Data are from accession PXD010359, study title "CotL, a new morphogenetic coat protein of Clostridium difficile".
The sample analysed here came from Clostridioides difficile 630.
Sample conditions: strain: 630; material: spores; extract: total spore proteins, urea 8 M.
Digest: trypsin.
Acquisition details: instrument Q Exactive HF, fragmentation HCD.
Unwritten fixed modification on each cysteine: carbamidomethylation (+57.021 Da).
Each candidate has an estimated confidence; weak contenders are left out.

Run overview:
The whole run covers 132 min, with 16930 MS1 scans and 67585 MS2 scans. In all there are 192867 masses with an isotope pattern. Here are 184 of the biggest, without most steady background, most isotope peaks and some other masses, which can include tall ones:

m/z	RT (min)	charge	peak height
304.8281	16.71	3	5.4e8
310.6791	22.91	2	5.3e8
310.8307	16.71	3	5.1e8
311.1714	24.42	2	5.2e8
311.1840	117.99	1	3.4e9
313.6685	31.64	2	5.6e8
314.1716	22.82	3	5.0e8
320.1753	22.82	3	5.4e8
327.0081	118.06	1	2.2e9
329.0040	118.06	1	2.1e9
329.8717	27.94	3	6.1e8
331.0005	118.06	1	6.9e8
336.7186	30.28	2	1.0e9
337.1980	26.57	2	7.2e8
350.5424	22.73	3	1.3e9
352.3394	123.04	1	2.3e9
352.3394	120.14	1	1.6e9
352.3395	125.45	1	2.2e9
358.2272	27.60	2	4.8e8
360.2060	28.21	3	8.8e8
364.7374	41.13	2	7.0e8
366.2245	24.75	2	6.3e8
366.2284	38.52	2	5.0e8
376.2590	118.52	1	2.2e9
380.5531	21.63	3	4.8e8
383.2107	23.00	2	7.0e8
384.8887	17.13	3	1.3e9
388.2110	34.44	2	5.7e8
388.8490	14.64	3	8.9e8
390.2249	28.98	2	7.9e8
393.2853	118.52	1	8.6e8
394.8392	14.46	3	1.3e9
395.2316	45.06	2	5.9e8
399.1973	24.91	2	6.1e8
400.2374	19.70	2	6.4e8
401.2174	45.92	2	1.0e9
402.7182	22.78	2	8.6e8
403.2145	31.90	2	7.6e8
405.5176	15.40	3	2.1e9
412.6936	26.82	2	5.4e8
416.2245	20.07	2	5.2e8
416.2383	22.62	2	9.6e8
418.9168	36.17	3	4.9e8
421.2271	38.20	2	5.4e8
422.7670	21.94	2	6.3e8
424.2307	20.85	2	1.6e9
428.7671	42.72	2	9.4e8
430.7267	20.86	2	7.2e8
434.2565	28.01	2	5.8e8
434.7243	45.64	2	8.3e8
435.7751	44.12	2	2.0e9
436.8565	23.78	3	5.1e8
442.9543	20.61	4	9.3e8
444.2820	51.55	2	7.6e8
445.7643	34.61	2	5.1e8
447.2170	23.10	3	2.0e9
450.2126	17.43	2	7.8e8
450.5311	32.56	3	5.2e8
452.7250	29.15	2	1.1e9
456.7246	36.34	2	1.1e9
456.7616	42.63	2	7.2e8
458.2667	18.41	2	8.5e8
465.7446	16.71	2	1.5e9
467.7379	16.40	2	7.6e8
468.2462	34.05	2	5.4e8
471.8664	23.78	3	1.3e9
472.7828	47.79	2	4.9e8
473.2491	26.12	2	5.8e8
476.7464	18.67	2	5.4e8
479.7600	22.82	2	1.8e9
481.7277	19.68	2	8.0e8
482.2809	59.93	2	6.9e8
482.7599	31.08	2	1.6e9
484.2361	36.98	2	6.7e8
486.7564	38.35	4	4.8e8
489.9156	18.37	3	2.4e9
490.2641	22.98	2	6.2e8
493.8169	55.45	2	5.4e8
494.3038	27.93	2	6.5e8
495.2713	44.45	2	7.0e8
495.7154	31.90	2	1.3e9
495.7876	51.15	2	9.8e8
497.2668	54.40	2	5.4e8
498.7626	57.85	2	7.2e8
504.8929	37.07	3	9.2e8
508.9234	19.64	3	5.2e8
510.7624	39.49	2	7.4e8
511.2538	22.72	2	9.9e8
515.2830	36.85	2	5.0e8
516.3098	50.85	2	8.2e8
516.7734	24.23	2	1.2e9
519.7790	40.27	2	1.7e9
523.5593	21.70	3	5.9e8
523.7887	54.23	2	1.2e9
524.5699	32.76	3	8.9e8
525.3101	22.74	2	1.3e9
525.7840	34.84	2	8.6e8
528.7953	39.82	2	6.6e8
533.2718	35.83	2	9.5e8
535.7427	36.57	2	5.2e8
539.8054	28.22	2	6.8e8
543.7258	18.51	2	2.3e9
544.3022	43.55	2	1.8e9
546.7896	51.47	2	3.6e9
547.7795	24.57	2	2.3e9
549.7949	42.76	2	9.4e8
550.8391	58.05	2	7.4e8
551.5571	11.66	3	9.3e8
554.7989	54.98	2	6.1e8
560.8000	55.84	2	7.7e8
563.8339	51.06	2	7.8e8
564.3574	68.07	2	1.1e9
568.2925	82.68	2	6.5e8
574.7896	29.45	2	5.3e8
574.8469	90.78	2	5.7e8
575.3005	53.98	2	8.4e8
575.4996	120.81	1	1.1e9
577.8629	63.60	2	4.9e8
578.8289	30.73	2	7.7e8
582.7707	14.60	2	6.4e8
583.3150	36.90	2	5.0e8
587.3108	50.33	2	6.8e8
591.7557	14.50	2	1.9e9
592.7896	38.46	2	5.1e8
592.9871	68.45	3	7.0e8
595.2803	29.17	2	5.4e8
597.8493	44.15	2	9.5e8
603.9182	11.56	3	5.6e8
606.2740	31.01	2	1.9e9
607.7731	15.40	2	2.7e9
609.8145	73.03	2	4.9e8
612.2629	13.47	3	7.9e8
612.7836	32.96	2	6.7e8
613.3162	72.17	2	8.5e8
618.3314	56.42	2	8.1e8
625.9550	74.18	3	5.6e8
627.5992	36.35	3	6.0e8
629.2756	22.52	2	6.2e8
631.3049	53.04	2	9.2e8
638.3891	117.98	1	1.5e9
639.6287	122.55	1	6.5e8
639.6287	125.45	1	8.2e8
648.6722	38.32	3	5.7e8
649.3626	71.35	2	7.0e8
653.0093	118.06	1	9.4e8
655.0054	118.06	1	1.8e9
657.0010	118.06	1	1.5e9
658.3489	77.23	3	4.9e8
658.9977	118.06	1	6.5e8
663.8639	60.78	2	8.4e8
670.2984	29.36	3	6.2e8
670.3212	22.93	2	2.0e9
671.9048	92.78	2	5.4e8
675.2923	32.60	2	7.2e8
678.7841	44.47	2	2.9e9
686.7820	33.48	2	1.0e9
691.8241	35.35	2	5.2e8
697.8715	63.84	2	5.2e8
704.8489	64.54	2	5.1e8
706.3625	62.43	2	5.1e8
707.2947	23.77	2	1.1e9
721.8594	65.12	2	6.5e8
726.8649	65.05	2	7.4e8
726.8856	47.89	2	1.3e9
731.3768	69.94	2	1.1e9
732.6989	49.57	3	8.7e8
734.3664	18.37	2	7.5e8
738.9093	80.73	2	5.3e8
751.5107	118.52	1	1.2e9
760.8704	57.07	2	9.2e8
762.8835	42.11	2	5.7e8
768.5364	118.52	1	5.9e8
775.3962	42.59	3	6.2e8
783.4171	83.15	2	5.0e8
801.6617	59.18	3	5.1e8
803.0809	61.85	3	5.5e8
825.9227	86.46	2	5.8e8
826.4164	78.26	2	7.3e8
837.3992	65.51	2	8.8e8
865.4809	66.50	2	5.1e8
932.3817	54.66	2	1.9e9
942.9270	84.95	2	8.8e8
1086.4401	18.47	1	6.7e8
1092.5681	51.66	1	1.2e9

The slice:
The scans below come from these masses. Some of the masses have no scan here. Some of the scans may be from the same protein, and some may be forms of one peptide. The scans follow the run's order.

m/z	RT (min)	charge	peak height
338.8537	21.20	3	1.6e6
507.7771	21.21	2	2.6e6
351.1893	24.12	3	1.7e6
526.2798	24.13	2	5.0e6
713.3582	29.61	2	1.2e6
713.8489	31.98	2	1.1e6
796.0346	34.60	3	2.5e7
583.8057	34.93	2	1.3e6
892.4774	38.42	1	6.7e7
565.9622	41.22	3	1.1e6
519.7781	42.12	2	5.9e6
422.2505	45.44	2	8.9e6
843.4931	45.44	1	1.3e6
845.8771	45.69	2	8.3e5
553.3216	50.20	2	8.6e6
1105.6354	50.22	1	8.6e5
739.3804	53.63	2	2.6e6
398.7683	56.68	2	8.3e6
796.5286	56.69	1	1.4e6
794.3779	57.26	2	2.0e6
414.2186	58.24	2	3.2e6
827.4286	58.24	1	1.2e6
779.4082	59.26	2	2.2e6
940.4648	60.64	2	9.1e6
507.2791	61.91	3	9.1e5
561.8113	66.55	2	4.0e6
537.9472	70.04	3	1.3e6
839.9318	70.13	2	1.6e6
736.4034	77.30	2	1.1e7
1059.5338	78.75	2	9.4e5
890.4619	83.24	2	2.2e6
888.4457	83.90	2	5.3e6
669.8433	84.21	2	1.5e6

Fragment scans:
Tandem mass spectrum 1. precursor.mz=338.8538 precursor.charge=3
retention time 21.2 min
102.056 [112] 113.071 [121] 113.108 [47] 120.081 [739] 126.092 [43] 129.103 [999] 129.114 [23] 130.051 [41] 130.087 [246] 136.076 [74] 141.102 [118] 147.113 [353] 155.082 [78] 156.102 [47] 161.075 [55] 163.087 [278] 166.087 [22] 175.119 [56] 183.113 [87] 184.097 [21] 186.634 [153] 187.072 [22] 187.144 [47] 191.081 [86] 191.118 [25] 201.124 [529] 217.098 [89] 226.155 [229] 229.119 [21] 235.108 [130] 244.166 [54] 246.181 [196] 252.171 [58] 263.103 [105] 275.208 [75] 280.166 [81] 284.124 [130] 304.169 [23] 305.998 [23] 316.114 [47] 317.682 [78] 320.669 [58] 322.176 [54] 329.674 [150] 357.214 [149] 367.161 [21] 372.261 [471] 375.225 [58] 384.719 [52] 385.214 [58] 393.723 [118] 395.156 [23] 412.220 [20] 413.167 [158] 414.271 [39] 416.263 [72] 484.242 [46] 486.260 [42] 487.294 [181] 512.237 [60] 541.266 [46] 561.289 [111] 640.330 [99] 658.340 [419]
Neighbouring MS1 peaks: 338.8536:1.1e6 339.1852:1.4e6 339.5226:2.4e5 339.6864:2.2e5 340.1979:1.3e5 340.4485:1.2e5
Fragment ions:
129.10: y1-H2O
201.12: a2
658.34: y6
147.11: y1
130.09: y1-NH3
246.18: y2
413.17: int PGEE
329.67: y6²⁺
357.21: b3
284.12: int PGE
393.72: y7²⁺
102.06: E immonium
561.29: y5
640.33: b6
512.24: int PGEEV
320.67: b6²⁺
375.23: y3
384.72: y7-H2O²⁺
316.11: int GEE
486.26: y4-H2O
229.12: b2
412.22: int KPGE
Peptide candidates:
  DLKPGEEVK | 99%
Protein: Endonuclease MutS2 (mutS2, Q189Q3)

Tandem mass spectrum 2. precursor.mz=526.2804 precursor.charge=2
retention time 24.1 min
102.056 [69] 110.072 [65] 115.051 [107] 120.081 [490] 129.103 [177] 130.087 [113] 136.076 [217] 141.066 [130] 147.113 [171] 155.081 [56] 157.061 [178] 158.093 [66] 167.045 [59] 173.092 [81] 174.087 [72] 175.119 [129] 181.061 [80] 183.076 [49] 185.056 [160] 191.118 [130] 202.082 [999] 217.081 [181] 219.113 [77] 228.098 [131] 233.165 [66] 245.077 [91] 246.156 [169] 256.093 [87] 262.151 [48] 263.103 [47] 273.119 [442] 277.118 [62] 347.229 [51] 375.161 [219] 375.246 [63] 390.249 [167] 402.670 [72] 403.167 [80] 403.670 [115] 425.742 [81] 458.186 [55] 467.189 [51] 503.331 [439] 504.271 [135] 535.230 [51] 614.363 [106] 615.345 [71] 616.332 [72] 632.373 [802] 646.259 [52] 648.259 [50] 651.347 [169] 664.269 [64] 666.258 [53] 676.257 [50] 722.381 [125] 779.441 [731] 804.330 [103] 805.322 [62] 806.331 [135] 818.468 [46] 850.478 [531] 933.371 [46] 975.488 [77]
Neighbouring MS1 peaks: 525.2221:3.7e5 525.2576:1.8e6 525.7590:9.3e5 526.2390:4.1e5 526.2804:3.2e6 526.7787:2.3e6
Fragment ions:
202.08: b2
632.37: y5
779.44: y6
850.48: y7
120.08: F immonium
273.12: b3
503.33: y4
129.10: y1-H2O
147.11: y1
390.25: y3
185.06: b2-NH3
191.12: int AF-CO
130.09: y1-NH3
614.36: y5-H2O
256.09: b3-NH3
425.74: y7²⁺
219.11: int AF
174.09: a2
615.35: y5-NH3
102.06: E immonium
277.12: int FE
Peptide candidates:
  SNAFEISRK | 99%
Protein: Endonuclease MutS2 (mutS2, Q189Q3)

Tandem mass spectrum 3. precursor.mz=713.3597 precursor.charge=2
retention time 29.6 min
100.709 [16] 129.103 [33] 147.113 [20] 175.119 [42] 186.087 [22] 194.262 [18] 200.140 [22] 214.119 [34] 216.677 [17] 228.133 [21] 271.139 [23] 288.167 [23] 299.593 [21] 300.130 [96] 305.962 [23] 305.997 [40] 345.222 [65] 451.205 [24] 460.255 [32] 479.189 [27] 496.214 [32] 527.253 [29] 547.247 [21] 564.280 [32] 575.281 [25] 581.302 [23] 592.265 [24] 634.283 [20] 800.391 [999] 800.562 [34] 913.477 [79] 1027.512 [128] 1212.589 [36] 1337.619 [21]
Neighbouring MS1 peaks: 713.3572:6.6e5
Fragment ions:
800.39: y7
1027.51: y9
300.13: int NGQ
913.48: y8
345.22: y3
175.12: y1
1212.59: y11
214.12: b2
496.21: b5-NH3
460.26: y4
575.28: y5
271.14: b3
200.14: int NI-CO
186.09: int GQ
228.13: int NI
Peptide candidates:
  VNGQNIPQDDVAR | 99%
Protein: Dihydrofolate synthase/folylpolyglutamate synthase (folC, Q17ZZ4)

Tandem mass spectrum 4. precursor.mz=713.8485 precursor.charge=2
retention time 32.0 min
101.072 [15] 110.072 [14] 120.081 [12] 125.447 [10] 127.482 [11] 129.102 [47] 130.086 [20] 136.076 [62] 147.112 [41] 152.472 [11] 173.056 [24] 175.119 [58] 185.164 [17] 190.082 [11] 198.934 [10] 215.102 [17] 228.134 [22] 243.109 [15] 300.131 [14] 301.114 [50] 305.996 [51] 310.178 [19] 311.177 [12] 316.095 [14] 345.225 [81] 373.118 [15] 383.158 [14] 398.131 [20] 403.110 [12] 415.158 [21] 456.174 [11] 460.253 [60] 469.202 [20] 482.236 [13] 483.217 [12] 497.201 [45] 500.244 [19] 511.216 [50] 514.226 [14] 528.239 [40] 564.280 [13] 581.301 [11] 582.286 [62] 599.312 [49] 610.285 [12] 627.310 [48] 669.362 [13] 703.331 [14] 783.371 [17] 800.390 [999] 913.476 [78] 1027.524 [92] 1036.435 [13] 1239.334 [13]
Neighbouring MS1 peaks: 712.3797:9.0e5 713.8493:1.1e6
Compared with scan 3, the neutral mass is about 0.98 Da heavier. The peaks in common include that scan's y1, y3, y4, y7, y8 and y9. Moved by the same mass: scan 3's b2 to 215.10.
Fragment ions:
800.39: y7
1027.52: y9
345.23: y3
913.48: y8
460.25: y4
175.12: y1
301.11: int N(+0.98)GQ
599.31: a6
627.31: b6
497.20: b5-NH3
173.06: int N(+0.98)G
228.13: int NI
415.16: int N(+0.98)GQN
783.37: y7-NH3
215.10: b2
101.07: Q immonium
243.11: int QN
383.16: b4-NH3
300.13: int GQN
703.33: y6
514.23: b5
610.29: b6-NH3
456.17: int PQDD
Peptide candidates:
  VN(+0.98)GQNIPQDDVAR | 98%
Protein: Dihydrofolate synthase/folylpolyglutamate synthase (folC, Q17ZZ4)

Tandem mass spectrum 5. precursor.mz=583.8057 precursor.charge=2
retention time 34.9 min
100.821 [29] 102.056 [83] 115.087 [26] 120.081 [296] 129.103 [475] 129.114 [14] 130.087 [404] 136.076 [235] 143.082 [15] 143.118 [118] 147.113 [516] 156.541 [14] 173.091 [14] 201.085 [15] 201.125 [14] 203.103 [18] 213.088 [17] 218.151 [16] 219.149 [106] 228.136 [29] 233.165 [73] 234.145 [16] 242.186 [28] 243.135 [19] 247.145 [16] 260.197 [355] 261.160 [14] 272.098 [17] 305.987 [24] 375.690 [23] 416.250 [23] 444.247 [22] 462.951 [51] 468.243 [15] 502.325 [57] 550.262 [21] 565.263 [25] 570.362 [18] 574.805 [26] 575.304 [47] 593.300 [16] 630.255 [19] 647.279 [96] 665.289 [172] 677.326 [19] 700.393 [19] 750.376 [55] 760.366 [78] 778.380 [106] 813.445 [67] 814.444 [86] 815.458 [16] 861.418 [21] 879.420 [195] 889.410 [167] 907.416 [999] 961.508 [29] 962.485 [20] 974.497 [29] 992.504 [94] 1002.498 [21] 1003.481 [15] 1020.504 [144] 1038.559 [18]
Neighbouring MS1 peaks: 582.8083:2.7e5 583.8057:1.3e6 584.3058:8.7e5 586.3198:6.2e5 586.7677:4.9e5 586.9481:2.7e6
Fragment ions:
907.42: b7
147.11: y1
129.10: y1-H2O
130.09: y1-NH3
260.20: y2
136.08: Y immonium
879.42: a7
665.29: b5
889.41: b7-H2O
1020.50: b8
778.38: b6
647.28: b5-H2O
992.50: a8
102.06: a1
760.37: b6-H2O
502.33: y4
750.38: a6
242.19: y2-H2O
574.81: precursor-H2O²⁺
550.26: b4
1002.50: b8-H2O
243.14: int LE
203.10: a2
213.09: b2-H2O
1003.48: b8-NH3
129.11: R immonium
Peptide candidates:
  ETYRDLEIK | 85%
Protein: Dihydrofolate synthase/folylpolyglutamate synthase (folC, Q17ZZ4)

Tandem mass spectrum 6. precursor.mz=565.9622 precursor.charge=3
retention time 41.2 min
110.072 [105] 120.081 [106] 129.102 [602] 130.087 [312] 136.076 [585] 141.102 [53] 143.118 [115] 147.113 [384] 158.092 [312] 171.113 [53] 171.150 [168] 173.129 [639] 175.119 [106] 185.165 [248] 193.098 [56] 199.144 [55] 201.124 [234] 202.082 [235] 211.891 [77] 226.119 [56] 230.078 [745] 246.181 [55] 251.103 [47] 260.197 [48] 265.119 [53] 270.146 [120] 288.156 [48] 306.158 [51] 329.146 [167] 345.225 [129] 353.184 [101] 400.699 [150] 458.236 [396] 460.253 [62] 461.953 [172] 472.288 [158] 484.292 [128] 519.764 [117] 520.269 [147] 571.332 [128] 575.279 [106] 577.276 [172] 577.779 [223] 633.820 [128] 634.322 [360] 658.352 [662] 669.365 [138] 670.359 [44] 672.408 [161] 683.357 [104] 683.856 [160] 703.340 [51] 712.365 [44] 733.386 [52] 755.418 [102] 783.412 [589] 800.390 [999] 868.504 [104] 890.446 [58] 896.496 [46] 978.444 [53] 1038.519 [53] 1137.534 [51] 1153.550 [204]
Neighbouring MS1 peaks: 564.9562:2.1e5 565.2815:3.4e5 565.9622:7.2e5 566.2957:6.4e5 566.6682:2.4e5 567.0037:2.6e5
Compared with scan 4, this peptide measures about 269.18 Da heavier. The peaks in common include scan 4's y1, y3, y4, y6 and y7. Shifted by that mass: that scan's b2 to 484.29 (b4 here), b5 to 783.41 (b7 here), b6 to 896.50 (b8 here).
Fragment ions:
800.39: y7
783.41: b7
158.09: y1-NH3
400.70: y7²⁺
669.37: b6
345.23: y3
484.29: b4
575.28: y5
175.12: y1
868.50: a8
755.42: a7
460.25: y4
703.34: y6
896.50: b8
Peptide candidates:
  IRVN(+0.98)GQNIPQDDVAR | 95%
Protein: Dihydrofolate synthase/folylpolyglutamate synthase (folC, Q17ZZ4)

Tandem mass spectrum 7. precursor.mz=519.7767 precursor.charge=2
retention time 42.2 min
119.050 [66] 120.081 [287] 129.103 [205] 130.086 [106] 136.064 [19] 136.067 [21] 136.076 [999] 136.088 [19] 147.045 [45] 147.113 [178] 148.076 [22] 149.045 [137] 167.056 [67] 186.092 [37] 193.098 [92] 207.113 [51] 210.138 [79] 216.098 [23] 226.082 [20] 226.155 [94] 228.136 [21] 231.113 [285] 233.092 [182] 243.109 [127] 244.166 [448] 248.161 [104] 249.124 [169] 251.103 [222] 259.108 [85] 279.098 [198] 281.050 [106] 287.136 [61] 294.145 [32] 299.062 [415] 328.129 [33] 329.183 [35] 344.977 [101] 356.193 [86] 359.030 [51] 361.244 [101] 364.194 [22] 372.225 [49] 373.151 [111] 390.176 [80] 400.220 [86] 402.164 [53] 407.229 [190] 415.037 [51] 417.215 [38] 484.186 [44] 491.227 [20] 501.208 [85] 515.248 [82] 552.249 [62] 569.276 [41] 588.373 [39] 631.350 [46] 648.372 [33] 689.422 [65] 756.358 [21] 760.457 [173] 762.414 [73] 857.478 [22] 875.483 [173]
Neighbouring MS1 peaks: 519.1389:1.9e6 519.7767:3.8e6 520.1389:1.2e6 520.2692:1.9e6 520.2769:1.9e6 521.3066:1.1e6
Fragment ions:
136.08: Y immonium
251.10: a2
129.10: y1-H2O
279.10: b2
147.11: y1
760.46: y7
875.48: y8
130.09: y1-NH3
248.16: y2
361.24: y3
400.22: int ATNI
689.42: y6
287.14: int ATN
402.16: int DATN
588.37: y5
329.18: int TNI
857.48: y8-H2O
Peptide candidates:
  YDATNIITK | 99%
Protein: Dihydrofolate synthase/folylpolyglutamate synthase (folC, Q17ZZ4)

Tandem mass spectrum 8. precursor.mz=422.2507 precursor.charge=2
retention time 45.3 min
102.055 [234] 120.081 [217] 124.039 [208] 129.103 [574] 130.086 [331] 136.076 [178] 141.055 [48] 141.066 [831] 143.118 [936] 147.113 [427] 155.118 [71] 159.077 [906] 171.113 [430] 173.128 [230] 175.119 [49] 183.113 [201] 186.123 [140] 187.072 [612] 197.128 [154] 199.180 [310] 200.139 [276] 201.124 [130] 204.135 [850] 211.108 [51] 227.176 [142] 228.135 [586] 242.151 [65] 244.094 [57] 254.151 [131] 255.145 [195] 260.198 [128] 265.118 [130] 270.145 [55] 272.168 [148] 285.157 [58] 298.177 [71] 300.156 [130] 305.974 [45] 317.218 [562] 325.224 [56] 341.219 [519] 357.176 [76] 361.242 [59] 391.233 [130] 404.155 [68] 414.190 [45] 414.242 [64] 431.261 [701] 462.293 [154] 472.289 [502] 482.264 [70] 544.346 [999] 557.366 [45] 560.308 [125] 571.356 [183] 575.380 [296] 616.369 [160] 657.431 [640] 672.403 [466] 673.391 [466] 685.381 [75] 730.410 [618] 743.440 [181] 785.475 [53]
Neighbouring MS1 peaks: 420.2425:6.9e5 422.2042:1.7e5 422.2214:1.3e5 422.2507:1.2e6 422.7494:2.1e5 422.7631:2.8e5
Fragment ions:
143.12: a2
204.14: y2
431.26: y4
730.41: y7
129.10: y1-H2O
317.22: y3
673.39: y6
171.11: b2
147.11: y1
130.09: y1-NH3
102.06: E immonium
186.12: y2-H2O
300.16: int GLE
560.31: y5
357.18: int LEN
285.16: int NIG
Peptide candidates:
  LGLENIGK | 99%
Protein: Dihydrofolate synthase/folylpolyglutamate synthase (folC, Q17ZZ4)

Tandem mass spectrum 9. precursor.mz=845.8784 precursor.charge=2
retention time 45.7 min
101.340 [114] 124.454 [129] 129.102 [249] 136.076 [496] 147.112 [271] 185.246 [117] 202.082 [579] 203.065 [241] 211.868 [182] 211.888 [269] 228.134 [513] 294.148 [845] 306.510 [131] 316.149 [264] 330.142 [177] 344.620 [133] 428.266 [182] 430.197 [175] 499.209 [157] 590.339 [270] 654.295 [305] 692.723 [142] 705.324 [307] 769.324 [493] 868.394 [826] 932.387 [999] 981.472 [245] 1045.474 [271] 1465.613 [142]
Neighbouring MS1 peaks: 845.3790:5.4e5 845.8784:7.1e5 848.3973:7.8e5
Fragment ions:
932.39: y7
294.15: y2
202.08: int NS
228.13: int IN
136.08: Y immonium
769.32: y6
705.32: y6-CH4SO
654.30: y5
1045.47: y8
147.11: y1
316.15: b3
129.10: y1-H2O
981.47: y8-CH4SO
203.07: b2
330.14: int NSQ
430.20: b4
499.21: b5-H2O
Peptide candidates:
  SDINSQIYDCTVM(+15.99)K with an M+1 precursor | 99%
Protein: Dihydrofolate synthase/folylpolyglutamate synthase (folC, Q17ZZ4)

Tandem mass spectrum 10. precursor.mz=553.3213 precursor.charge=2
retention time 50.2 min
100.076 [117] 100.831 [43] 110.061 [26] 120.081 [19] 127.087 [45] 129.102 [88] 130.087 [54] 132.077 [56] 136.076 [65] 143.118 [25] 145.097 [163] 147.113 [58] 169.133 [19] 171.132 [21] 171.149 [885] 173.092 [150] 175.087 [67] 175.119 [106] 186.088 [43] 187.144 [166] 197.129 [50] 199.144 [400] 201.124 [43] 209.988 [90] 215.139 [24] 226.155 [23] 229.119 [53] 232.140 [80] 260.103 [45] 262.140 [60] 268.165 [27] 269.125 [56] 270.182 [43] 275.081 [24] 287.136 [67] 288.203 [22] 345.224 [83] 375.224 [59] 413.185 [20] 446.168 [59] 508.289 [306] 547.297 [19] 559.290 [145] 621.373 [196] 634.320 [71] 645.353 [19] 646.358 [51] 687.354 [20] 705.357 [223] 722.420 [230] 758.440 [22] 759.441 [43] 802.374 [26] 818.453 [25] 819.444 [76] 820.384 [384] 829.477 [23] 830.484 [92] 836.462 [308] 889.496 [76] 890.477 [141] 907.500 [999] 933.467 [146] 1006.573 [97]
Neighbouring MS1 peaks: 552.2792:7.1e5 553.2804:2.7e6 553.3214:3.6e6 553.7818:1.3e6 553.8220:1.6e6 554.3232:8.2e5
Fragment ions:
907.50: y8
171.15: a2
199.14: b2
836.46: y7
508.29: y4
722.42: y6
621.37: y5
187.14: int TI-CO
890.48: y8-NH3
175.12: y1
1006.57: y9
345.22: y3
232.14: y2
819.44: y7-NH3
889.50: y8-H2O
287.14: int ANT
136.08: Y immonium
269.13: int ANT-H2O
197.13: int TI-H2O
186.09: int AN
270.18: b3
818.45: y7-H2O
215.14: int TI
Peptide candidates:
  VVANTIYLGR | 99%
Protein: Endonuclease MutS2 (mutS2, Q189Q3)

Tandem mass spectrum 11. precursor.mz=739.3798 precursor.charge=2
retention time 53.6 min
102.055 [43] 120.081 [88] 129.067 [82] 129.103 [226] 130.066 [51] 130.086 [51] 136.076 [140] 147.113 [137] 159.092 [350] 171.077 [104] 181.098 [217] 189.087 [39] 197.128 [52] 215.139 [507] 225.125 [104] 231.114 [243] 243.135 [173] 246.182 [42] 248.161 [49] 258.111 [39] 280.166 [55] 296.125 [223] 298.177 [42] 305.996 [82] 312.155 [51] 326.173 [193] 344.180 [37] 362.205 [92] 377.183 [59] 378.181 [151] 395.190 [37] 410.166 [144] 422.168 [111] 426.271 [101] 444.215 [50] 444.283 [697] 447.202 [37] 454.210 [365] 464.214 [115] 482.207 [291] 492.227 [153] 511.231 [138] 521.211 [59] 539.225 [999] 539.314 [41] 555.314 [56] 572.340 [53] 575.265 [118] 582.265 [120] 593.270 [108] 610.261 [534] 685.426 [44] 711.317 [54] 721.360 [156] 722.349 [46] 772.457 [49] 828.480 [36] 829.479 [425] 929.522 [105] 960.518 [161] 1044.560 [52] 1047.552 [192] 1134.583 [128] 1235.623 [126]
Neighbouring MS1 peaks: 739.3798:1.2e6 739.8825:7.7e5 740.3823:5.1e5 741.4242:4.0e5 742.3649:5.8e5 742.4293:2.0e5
Fragment ions:
444.28: y4
215.14: a2
829.48: y8
129.10: y1-H2O
326.17: b3-H2O
1047.55: y10
243.14: b2
960.52: y9
147.11: y1
1134.58: y11
1235.62: y12
225.13: b2-H2O
426.27: y4-H2O
555.31: y5-NH3
280.17: int PTV-H2O
572.34: y5
130.09: y1-NH3
772.46: y7
685.43: y6
102.06: a1
298.18: int PTV
246.18: y2
344.18: b3
Peptide candidates:
  ELTSSMGSLQPTVK | 99%
Protein: Endonuclease MutS2 (mutS2, Q189Q3)

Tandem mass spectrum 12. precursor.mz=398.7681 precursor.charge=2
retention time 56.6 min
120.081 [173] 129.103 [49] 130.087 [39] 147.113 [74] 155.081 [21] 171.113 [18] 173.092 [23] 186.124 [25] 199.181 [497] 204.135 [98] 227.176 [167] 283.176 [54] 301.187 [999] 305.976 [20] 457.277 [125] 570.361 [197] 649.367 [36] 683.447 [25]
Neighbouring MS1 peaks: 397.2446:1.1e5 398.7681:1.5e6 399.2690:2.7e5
Fragment ions:
301.19: y3
199.18: a2
570.36: y6
227.18: b2
457.28: y5
204.14: y2
147.11: y1
283.18: y3-H2O
129.10: y1-H2O
130.09: y1-NH3
186.12: y2-H2O
683.45: y7
155.08: int PG
171.11: int IG
Peptide candidates:
  LLIGVPGK | 99%
Protein: Endonuclease MutS2 (mutS2, Q189Q3)

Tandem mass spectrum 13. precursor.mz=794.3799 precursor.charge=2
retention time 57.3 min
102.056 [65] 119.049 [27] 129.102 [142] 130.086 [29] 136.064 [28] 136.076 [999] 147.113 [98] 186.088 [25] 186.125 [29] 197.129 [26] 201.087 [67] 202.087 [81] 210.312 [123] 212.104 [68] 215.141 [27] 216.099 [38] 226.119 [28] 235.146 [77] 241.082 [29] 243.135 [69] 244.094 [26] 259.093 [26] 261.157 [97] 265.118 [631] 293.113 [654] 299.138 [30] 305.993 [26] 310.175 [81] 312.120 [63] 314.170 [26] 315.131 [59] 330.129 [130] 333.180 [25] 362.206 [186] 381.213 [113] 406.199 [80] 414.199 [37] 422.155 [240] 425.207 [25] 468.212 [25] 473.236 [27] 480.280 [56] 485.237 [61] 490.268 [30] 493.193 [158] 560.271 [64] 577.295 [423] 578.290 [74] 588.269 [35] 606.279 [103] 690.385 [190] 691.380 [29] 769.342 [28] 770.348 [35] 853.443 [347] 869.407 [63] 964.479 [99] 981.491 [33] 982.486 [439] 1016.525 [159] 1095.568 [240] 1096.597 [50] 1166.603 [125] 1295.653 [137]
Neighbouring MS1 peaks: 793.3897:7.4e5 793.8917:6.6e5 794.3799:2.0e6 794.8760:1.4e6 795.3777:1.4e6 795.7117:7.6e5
Fragment ions:
136.08: Y immonium
293.11: b2
265.12: a2
982.49: y8
577.30: y5
853.44: y7
1095.57: y9
422.16: b3
690.39: y6
362.21: y3
493.19: b4
129.10: y1-H2O
1295.65: y11
330.13: int EEA
1166.60: y10
606.28: b5
964.48: y8-H2O
147.11: y1
261.16: y2
406.20: int LEY
243.14: int LE
201.09: int EA
102.06: E immonium
560.27: y5-NH3
312.12: int EEA-H2O
216.10: int SQ
588.27: b5-H2O
490.27: y4
241.08: int EE-H2O
130.09: y1-NH3
215.14: int LE-CO
473.24: y4-NH3
259.09: int EE
314.17: int EAL
Peptide candidates:
  YEEALEYISQTNK | 99%
Protein: Dihydrofolate synthase/folylpolyglutamate synthase (folC, Q17ZZ4)

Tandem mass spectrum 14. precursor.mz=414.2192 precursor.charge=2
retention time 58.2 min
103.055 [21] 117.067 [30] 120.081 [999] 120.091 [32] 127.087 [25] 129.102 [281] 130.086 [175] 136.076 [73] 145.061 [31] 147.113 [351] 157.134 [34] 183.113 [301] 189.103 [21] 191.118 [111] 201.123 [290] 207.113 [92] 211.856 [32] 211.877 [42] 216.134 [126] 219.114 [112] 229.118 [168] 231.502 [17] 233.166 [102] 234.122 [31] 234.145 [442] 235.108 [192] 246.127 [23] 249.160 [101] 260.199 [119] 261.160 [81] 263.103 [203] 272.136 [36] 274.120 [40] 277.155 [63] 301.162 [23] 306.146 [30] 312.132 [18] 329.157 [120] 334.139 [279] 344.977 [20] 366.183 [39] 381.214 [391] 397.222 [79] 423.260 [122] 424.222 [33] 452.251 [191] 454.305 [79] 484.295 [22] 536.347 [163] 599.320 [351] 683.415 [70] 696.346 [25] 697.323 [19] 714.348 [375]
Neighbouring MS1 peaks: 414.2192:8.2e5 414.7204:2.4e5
Fragment ions:
120.08: F immonium
234.15: y2
381.21: y3
714.35: y6
147.11: y1
599.32: y5
201.12: a2
129.10: y1-H2O
334.14: int DFA
263.10: int DF
235.11: int FS
452.25: y4
130.09: y1-NH3
229.12: b2
216.13: y2-H2O
219.11: int FA
191.12: int FA-CO
207.11: int FS-CO
366.18: int FAF
306.15: int AFS
697.32: y6-NH3
Peptide candidates:
  LDFAFSK | 99%
Protein: Endonuclease MutS2 (mutS2, Q189Q3)

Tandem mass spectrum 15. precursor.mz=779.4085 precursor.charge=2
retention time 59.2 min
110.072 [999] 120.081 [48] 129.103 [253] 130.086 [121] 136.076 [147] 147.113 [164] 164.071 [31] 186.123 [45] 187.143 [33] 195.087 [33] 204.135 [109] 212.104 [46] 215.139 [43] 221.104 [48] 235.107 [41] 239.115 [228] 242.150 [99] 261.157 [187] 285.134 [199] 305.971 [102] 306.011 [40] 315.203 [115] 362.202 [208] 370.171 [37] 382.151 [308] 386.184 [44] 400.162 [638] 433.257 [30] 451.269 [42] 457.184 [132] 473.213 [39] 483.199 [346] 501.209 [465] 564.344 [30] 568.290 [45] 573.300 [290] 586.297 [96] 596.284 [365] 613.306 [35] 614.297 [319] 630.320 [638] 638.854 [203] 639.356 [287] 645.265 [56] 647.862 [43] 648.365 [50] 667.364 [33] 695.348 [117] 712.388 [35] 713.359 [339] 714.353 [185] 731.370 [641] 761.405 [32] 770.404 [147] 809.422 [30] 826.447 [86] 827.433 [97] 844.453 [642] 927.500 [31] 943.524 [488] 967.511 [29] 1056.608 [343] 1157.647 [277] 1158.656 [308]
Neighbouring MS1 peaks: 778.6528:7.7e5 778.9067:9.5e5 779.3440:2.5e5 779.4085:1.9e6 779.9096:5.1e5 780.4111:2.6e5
Fragment ions:
110.07: H immonium
844.45: y9
731.37: y8
400.16: b3
630.32: y7
943.52: y10
501.21: b4
596.28: b5-H2O
483.20: b4-H2O
1056.61: y11
713.36: b6
614.30: b5
1158.66: y12 13C
382.15: b3-H2O
573.30: y6
639.36: y13-H2O²⁺ 13C
1157.65: y12
129.10: y1-H2O
239.12: int HT
362.20: y4
638.85: y13-H2O²⁺
285.13: int FH
261.16: y3
147.11: y1
130.09: y1-NH3
695.35: b6-H2O
204.14: y2
827.43: y9-NH3
586.30: a5
826.45: b7
648.37: y13²⁺ 13C
221.10: int HT-H2O
120.08: F immonium
212.10: int PN
186.12: y2-H2O
386.18: int FHT
215.14: int TL
647.86: y13²⁺
451.27: int HTLV
235.11: a2
473.21: a4
370.17: int TGPN
712.39: y14-H2O²⁺
187.14: int TL-CO
927.50: b8
Peptide candidates:
  DFHTLVITGPNTGGK with an M+1 precursor | 99%
Protein: Endonuclease MutS2 (mutS2, Q189Q3)

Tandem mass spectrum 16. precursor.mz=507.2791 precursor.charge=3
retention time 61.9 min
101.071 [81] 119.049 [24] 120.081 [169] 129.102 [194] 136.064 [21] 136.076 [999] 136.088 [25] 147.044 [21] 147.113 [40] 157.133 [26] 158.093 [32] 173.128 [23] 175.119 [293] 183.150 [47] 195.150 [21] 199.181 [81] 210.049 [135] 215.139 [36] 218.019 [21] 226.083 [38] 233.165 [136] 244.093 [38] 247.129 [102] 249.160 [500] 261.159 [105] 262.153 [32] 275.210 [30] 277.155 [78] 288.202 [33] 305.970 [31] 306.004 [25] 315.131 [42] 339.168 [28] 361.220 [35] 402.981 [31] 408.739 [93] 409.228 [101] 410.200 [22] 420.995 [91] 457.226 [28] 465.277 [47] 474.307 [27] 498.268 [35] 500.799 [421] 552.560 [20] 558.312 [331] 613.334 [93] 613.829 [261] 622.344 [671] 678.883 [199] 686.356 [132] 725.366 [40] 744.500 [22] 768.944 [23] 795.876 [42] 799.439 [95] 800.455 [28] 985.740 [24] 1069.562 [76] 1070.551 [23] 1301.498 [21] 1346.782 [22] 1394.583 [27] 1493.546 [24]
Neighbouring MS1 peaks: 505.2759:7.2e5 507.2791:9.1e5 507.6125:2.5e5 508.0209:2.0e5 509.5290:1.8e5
Fragment ions:
136.08: Y immonium
622.34: y11²⁺
249.16: a2
500.80: y9²⁺
558.31: y10²⁺
175.12: y1
613.83: y11-NH3²⁺
678.88: y12²⁺
686.36: b6-H2O
799.44: b7-H2O
408.74: y7²⁺
613.33: y11-H2O²⁺
101.07: Q immonium
277.16: b2
465.28: y8²⁺
315.13: int QDA
244.09: int QD
158.09: y1-NH3
Peptide candidates:
  YLQDAIISLRGDR | 99%
Protein: Endonuclease MutS2 (mutS2, Q189Q3)

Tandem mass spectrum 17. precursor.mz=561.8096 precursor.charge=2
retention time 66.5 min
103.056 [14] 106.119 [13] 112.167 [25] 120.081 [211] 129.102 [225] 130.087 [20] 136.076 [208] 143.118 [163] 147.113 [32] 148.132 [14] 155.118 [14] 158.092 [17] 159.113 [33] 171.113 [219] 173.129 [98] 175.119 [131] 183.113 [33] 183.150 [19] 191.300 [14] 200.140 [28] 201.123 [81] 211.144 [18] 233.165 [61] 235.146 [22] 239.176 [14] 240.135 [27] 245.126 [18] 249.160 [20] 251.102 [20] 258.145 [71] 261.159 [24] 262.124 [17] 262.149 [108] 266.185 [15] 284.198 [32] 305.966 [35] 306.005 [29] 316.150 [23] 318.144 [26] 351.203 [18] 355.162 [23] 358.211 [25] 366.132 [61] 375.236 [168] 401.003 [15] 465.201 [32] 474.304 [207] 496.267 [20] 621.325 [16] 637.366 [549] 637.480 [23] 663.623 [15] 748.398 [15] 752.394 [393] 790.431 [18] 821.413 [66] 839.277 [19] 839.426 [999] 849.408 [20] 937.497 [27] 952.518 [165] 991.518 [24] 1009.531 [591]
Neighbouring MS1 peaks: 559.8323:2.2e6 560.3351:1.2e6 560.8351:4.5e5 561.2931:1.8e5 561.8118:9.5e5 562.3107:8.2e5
Fragment ions:
839.43: y7
1009.53: y9
637.37: y5
752.39: y6
171.11: b2
136.08: Y immonium
474.30: y4
375.24: y3
952.52: y8
143.12: a2
175.12: y1
262.15: y2
173.13: int LS-CO
201.12: int LS
258.15: int GLS
821.41: y7-H2O
366.13: int SDY
183.11: int LS-H2O
465.20: int SDYV
284.20: b3
240.14: int GLS-H2O
358.21: y3-NH3
991.52: y9-H2O
316.15: int LSD
496.27: y9-H2O²⁺
245.13: y2-NH3
158.09: y1-NH3
266.19: b3-H2O
748.40: b7
Peptide candidates:
  LGLSDYVISR | 99%
Protein: Endonuclease MutS2 (mutS2, Q189Q3)

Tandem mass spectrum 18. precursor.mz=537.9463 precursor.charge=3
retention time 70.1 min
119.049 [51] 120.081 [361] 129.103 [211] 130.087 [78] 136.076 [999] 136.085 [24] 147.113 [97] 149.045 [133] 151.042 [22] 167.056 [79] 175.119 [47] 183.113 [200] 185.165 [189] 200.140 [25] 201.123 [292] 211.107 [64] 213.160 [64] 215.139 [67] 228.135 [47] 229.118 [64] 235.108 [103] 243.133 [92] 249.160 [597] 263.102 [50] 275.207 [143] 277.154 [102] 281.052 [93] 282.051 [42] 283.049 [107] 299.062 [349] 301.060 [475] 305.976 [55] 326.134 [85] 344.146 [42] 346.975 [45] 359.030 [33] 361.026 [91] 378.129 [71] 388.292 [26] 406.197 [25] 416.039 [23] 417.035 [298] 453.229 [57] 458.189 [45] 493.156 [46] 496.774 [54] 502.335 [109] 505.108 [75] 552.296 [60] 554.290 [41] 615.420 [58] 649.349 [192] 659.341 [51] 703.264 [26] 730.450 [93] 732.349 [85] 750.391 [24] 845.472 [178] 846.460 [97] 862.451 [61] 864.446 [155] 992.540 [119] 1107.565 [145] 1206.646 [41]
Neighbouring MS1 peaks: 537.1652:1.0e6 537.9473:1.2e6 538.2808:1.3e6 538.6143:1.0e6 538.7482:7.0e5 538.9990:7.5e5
Fragment ions:
136.08: Y immonium
249.16: a2
120.08: F immonium
201.12: int EV-CO
129.10: y1-H2O
845.47: y7
1107.57: y9
275.21: y2
992.54: y8
502.34: y4
235.11: int DF-CO
277.15: b2
147.11: y1
730.45: y6
243.13: int IE
326.13: int EVD-H2O
130.09: y1-NH3
378.13: int DFD
215.14: int IE-CO
211.11: int EV-H2O
229.12: int EV
615.42: y5
496.77: y8²⁺
659.34: y11-H2O²⁺
263.10: int DF
228.14: int IN
493.16: int DFDD
458.19: int DDIN
344.15: int EVD
1206.65: y10
554.29: y9²⁺
388.29: y3
406.20: b3
200.14: int IN-CO
Peptide candidates:
  YIEVDFDDINIKK | 99%
Protein: Dihydrofolate synthase/folylpolyglutamate synthase (folC, Q17ZZ4)

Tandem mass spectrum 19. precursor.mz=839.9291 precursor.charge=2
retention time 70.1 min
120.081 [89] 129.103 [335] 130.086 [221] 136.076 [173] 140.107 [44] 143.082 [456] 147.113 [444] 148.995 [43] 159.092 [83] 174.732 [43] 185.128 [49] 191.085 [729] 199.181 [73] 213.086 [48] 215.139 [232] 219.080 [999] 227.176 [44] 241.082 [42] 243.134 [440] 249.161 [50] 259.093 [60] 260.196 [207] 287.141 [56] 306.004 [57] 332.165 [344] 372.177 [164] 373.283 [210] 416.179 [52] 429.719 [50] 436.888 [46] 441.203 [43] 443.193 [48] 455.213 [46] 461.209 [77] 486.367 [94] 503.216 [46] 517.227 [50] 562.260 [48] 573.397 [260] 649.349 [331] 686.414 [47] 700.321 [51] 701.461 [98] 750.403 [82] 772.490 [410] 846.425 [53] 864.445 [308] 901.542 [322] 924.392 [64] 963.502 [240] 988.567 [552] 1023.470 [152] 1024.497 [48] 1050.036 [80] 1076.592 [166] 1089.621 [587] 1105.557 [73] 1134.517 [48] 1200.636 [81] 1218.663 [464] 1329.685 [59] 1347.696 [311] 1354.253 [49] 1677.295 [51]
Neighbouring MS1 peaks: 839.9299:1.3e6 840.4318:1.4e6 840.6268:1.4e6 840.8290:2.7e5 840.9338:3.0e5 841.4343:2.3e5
Fragment ions:
219.08: b2
191.09: a2
1089.62: y10
988.57: y9
1218.66: y11
147.11: y1
243.13: int LE
772.49: y7
332.17: b3
129.10: y1-H2O
901.54: y8
1347.70: y12
573.40: y5
215.14: int LE-CO
130.09: y1-NH3
373.28: y3
260.20: y2
372.18: int LEE
701.46: y6
486.37: y4
1200.64: y11-H2O
461.21: b4
199.18: int II-CO
259.09: int EE
1329.69: y12-H2O
416.18: int SEAQ
443.19: b4-H2O
503.22: int MLEE
227.18: int II
241.08: int EE-H2O
Peptide candidates:
  SMLEETSEAQSIIIK | 99%
Protein: Endonuclease MutS2 (mutS2, Q189Q3)

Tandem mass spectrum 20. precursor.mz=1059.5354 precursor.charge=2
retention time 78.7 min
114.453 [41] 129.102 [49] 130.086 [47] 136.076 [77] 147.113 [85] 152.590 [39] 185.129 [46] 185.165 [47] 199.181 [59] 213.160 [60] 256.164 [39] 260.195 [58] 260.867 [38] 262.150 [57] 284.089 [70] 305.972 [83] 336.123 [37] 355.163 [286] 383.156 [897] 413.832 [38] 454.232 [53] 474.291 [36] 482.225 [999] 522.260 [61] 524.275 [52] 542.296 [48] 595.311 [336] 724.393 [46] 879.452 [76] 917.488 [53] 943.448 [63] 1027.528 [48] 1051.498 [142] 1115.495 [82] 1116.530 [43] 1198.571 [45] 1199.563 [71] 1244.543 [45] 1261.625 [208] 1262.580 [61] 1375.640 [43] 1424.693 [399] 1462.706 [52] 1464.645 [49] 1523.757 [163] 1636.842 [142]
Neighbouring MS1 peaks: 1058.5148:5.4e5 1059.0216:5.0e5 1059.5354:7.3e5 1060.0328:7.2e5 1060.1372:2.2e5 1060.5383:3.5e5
Fragment ions:
482.23: b5
383.16: b4
1424.69: y12
595.31: b6
355.16: a4
1261.63: y11
1523.76: y13
1636.84: y14
147.11: y1
136.08: Y immonium
284.09: b3
213.16: int VL
260.20: y2
917.49: y8
454.23: a5
129.10: y1-H2O
130.09: y1-NH3
185.17: int VL-CO
256.16: int GVV
474.29: y4
Peptide candidates:
  EN(-17.03)GVVLVYDQTDEAKDVIK | 70%
Protein: Dihydrofolate synthase/folylpolyglutamate synthase (folC, Q17ZZ4), if the peptide is right

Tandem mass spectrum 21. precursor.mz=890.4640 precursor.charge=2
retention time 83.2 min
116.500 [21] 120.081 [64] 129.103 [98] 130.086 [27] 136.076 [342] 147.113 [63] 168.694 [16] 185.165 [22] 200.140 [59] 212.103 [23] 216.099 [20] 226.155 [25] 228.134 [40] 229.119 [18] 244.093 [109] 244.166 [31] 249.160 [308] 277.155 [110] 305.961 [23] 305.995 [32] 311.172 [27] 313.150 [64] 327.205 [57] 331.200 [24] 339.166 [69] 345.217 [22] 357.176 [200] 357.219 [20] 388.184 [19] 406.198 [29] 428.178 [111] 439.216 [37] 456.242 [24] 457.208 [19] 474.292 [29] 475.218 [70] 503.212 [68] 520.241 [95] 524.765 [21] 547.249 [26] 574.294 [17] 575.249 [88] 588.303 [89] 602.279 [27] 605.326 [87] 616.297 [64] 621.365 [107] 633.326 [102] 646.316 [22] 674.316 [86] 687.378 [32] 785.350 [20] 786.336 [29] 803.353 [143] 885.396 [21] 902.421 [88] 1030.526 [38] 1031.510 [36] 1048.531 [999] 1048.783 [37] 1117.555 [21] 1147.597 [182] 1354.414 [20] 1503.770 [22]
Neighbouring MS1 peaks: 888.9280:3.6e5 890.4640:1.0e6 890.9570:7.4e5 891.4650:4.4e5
Fragment ions:
1048.53: y9
136.08: Y immonium
249.16: a2
357.18: int IEN
1147.60: y10
428.18: int PNTD
277.16: b2
244.09: int EN
621.37: y5
633.33: b5
129.10: y1-H2O
520.24: b4
575.25: int PNTDF
605.33: a5
674.32: int PNTDFV
339.17: int IEN-H2O
503.21: b4-NH3
120.08: F immonium
616.30: b5-NH3
313.15: int PNT
147.11: y1
200.14: int NL-CO
327.21: int NLV
228.13: int NL
1030.53: y9-H2O
1031.51: y9-NH3
474.29: y4
406.20: b3
311.17: int VPN
130.09: y1-NH3
456.24: int ENLV
212.10: int PN
1503.77: y13
524.77: y9²⁺
216.10: int NT
388.18: b3-H2O
229.12: int VE
Peptide candidates:
  YIENLVPNTDFVEVK | 99%
Protein: Endonuclease MutS2 (mutS2, Q189Q3)

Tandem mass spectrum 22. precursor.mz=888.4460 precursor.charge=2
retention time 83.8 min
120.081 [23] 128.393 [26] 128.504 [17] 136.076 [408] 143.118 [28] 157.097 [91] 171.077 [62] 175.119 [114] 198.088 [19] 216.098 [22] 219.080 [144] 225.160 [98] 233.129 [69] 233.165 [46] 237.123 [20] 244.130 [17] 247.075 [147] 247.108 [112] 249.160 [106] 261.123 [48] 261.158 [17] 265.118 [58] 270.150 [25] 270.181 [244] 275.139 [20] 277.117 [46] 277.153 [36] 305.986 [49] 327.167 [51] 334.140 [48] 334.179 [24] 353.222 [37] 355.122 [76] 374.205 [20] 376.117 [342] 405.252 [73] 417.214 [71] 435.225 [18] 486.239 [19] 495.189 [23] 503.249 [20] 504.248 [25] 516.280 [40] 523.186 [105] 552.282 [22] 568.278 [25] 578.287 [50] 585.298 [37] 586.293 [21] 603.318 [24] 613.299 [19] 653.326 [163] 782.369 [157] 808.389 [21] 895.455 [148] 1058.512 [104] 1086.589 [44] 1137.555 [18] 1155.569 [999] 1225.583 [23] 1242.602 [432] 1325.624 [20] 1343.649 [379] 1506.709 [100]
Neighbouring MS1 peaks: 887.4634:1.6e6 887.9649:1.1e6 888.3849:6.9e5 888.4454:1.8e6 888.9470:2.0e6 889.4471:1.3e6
Fragment ions:
1155.57: y9
1242.60: y10
136.08: Y immonium
1343.65: y11
270.18: b3
653.33: y5
782.37: y6
895.46: y7
175.12: y1
247.11: int YT-H2O
249.16: int LY-CO
1058.51: y8
1506.71: y12
157.10: b2
233.13: int PY-CO
265.12: int YT
578.29: y9²⁺
261.12: int PY
516.28: b5-H2O
277.15: int LY
334.18: int GLY
603.32: b6-H2O
1225.58: y10-NH3
120.08: F immonium
552.28: y4
237.12: int YT-CO
374.21: int PYL
503.25: int PYLE
435.23: int GLYT
1137.56: y9-H2O
Peptide candidates:
  VGLYTSPYLETFTER | 99%
Protein: Dihydrofolate synthase/folylpolyglutamate synthase (folC, Q17ZZ4)

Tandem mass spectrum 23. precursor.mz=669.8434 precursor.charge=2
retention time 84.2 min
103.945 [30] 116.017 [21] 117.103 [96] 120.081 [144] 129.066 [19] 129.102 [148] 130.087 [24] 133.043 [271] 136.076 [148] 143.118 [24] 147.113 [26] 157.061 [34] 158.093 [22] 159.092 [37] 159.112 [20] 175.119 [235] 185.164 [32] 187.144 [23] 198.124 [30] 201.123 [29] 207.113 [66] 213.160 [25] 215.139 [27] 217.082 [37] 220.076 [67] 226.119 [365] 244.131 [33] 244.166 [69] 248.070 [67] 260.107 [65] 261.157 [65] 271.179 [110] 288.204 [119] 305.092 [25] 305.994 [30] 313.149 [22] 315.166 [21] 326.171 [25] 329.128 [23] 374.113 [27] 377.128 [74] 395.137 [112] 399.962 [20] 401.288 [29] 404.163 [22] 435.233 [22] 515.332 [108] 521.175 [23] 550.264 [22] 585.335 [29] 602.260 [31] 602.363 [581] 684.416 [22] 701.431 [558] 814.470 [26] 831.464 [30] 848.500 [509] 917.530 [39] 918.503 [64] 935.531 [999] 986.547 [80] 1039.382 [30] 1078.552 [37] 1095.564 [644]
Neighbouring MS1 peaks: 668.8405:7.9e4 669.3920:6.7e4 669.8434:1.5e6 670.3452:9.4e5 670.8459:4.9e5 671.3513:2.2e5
Fragment ions:
935.53: y8
1095.56: y9
602.36: y5
701.43: y6
848.50: y7
226.12: b3-H2O
133.04: C(cam) immonium
175.12: y1
120.08: F immonium
288.20: y2
395.14: int CSF
271.18: y2-NH3
515.33: y4
377.13: int CSF-H2O
220.08: int CS-CO
248.07: int CS
260.11: int VC
918.50: y8-NH3
917.53: y8-H2O
244.13: b3
585.34: y5-NH3
401.29: y3
158.09: y1-NH3
404.16: b4
315.17: int SNI
Peptide candidates:
  GSVCSFVSNILR | 99%
Protein: Dihydrofolate synthase/folylpolyglutamate synthase (folC, Q17ZZ4)

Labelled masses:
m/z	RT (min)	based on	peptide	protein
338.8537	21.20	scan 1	DLKPGEEVK	mutS2
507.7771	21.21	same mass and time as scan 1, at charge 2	DLKPGEEVK	mutS2
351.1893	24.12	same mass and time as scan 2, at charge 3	SNAFEISRK	mutS2
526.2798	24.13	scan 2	SNAFEISRK	mutS2
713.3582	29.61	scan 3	VNGQNIPQDDVAR	folC
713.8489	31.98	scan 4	VN(+0.98)GQNIPQDDVAR	folC
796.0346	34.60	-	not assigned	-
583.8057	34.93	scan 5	ETYRDLEIK	folC
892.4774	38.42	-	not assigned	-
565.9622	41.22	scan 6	IRVN(+0.98)GQNIPQDDVAR	folC
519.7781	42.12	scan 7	YDATNIITK	folC
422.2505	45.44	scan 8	LGLENIGK	folC
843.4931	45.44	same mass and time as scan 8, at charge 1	LGLENIGK	folC
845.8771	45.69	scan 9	SDINSQIYDCTVM(+15.99)K with an M+1 precursor	folC
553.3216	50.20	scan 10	VVANTIYLGR	mutS2
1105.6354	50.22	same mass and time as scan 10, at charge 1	VVANTIYLGR	mutS2
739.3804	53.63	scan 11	ELTSSMGSLQPTVK	mutS2
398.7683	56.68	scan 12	LLIGVPGK	mutS2
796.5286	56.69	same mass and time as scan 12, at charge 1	LLIGVPGK	mutS2
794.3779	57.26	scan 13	YEEALEYISQTNK	folC
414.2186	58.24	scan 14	LDFAFSK	mutS2
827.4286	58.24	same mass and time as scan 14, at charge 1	LDFAFSK	mutS2
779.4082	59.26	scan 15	DFHTLVITGPNTGGK with an M+1 precursor	mutS2
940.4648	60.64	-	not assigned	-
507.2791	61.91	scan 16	YLQDAIISLRGDR	mutS2
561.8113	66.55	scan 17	LGLSDYVISR	mutS2
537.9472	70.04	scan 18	YIEVDFDDINIKK	folC
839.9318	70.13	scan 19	SMLEETSEAQSIIIK	mutS2
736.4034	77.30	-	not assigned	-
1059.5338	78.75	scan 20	EN(-17.03)GVVLVYDQTDEAKDVIK (uncertain)	folC, if the peptide is right
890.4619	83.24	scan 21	YIENLVPNTDFVEVK	mutS2
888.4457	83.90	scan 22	VGLYTSPYLETFTER	folC
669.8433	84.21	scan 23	GSVCSFVSNILR	folC

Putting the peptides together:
- Scans 1, 2, 10, 11, 12, 14, 15, 16, 17, 19 and 21: 11 peptides of Endonuclease MutS2 (mutS2, Q189Q3). These scans cover residues 30-59, 184-196, 276-282, 317-341, 481-507, 616-629 and 643-651 of its 792 residues.
- Scans 3, 4, 5, 6, 7, 8, 9, 13, 18, 22 and 23: 10 peptides of Dihydrofolate synthase/folylpolyglutamate synthase (folC, Q17ZZ4). These scans cover residues 3-15, 20-27, 51-62, 68-97, 149-157 and 219-254 of its 432 residues. Scan 20 may belong here too.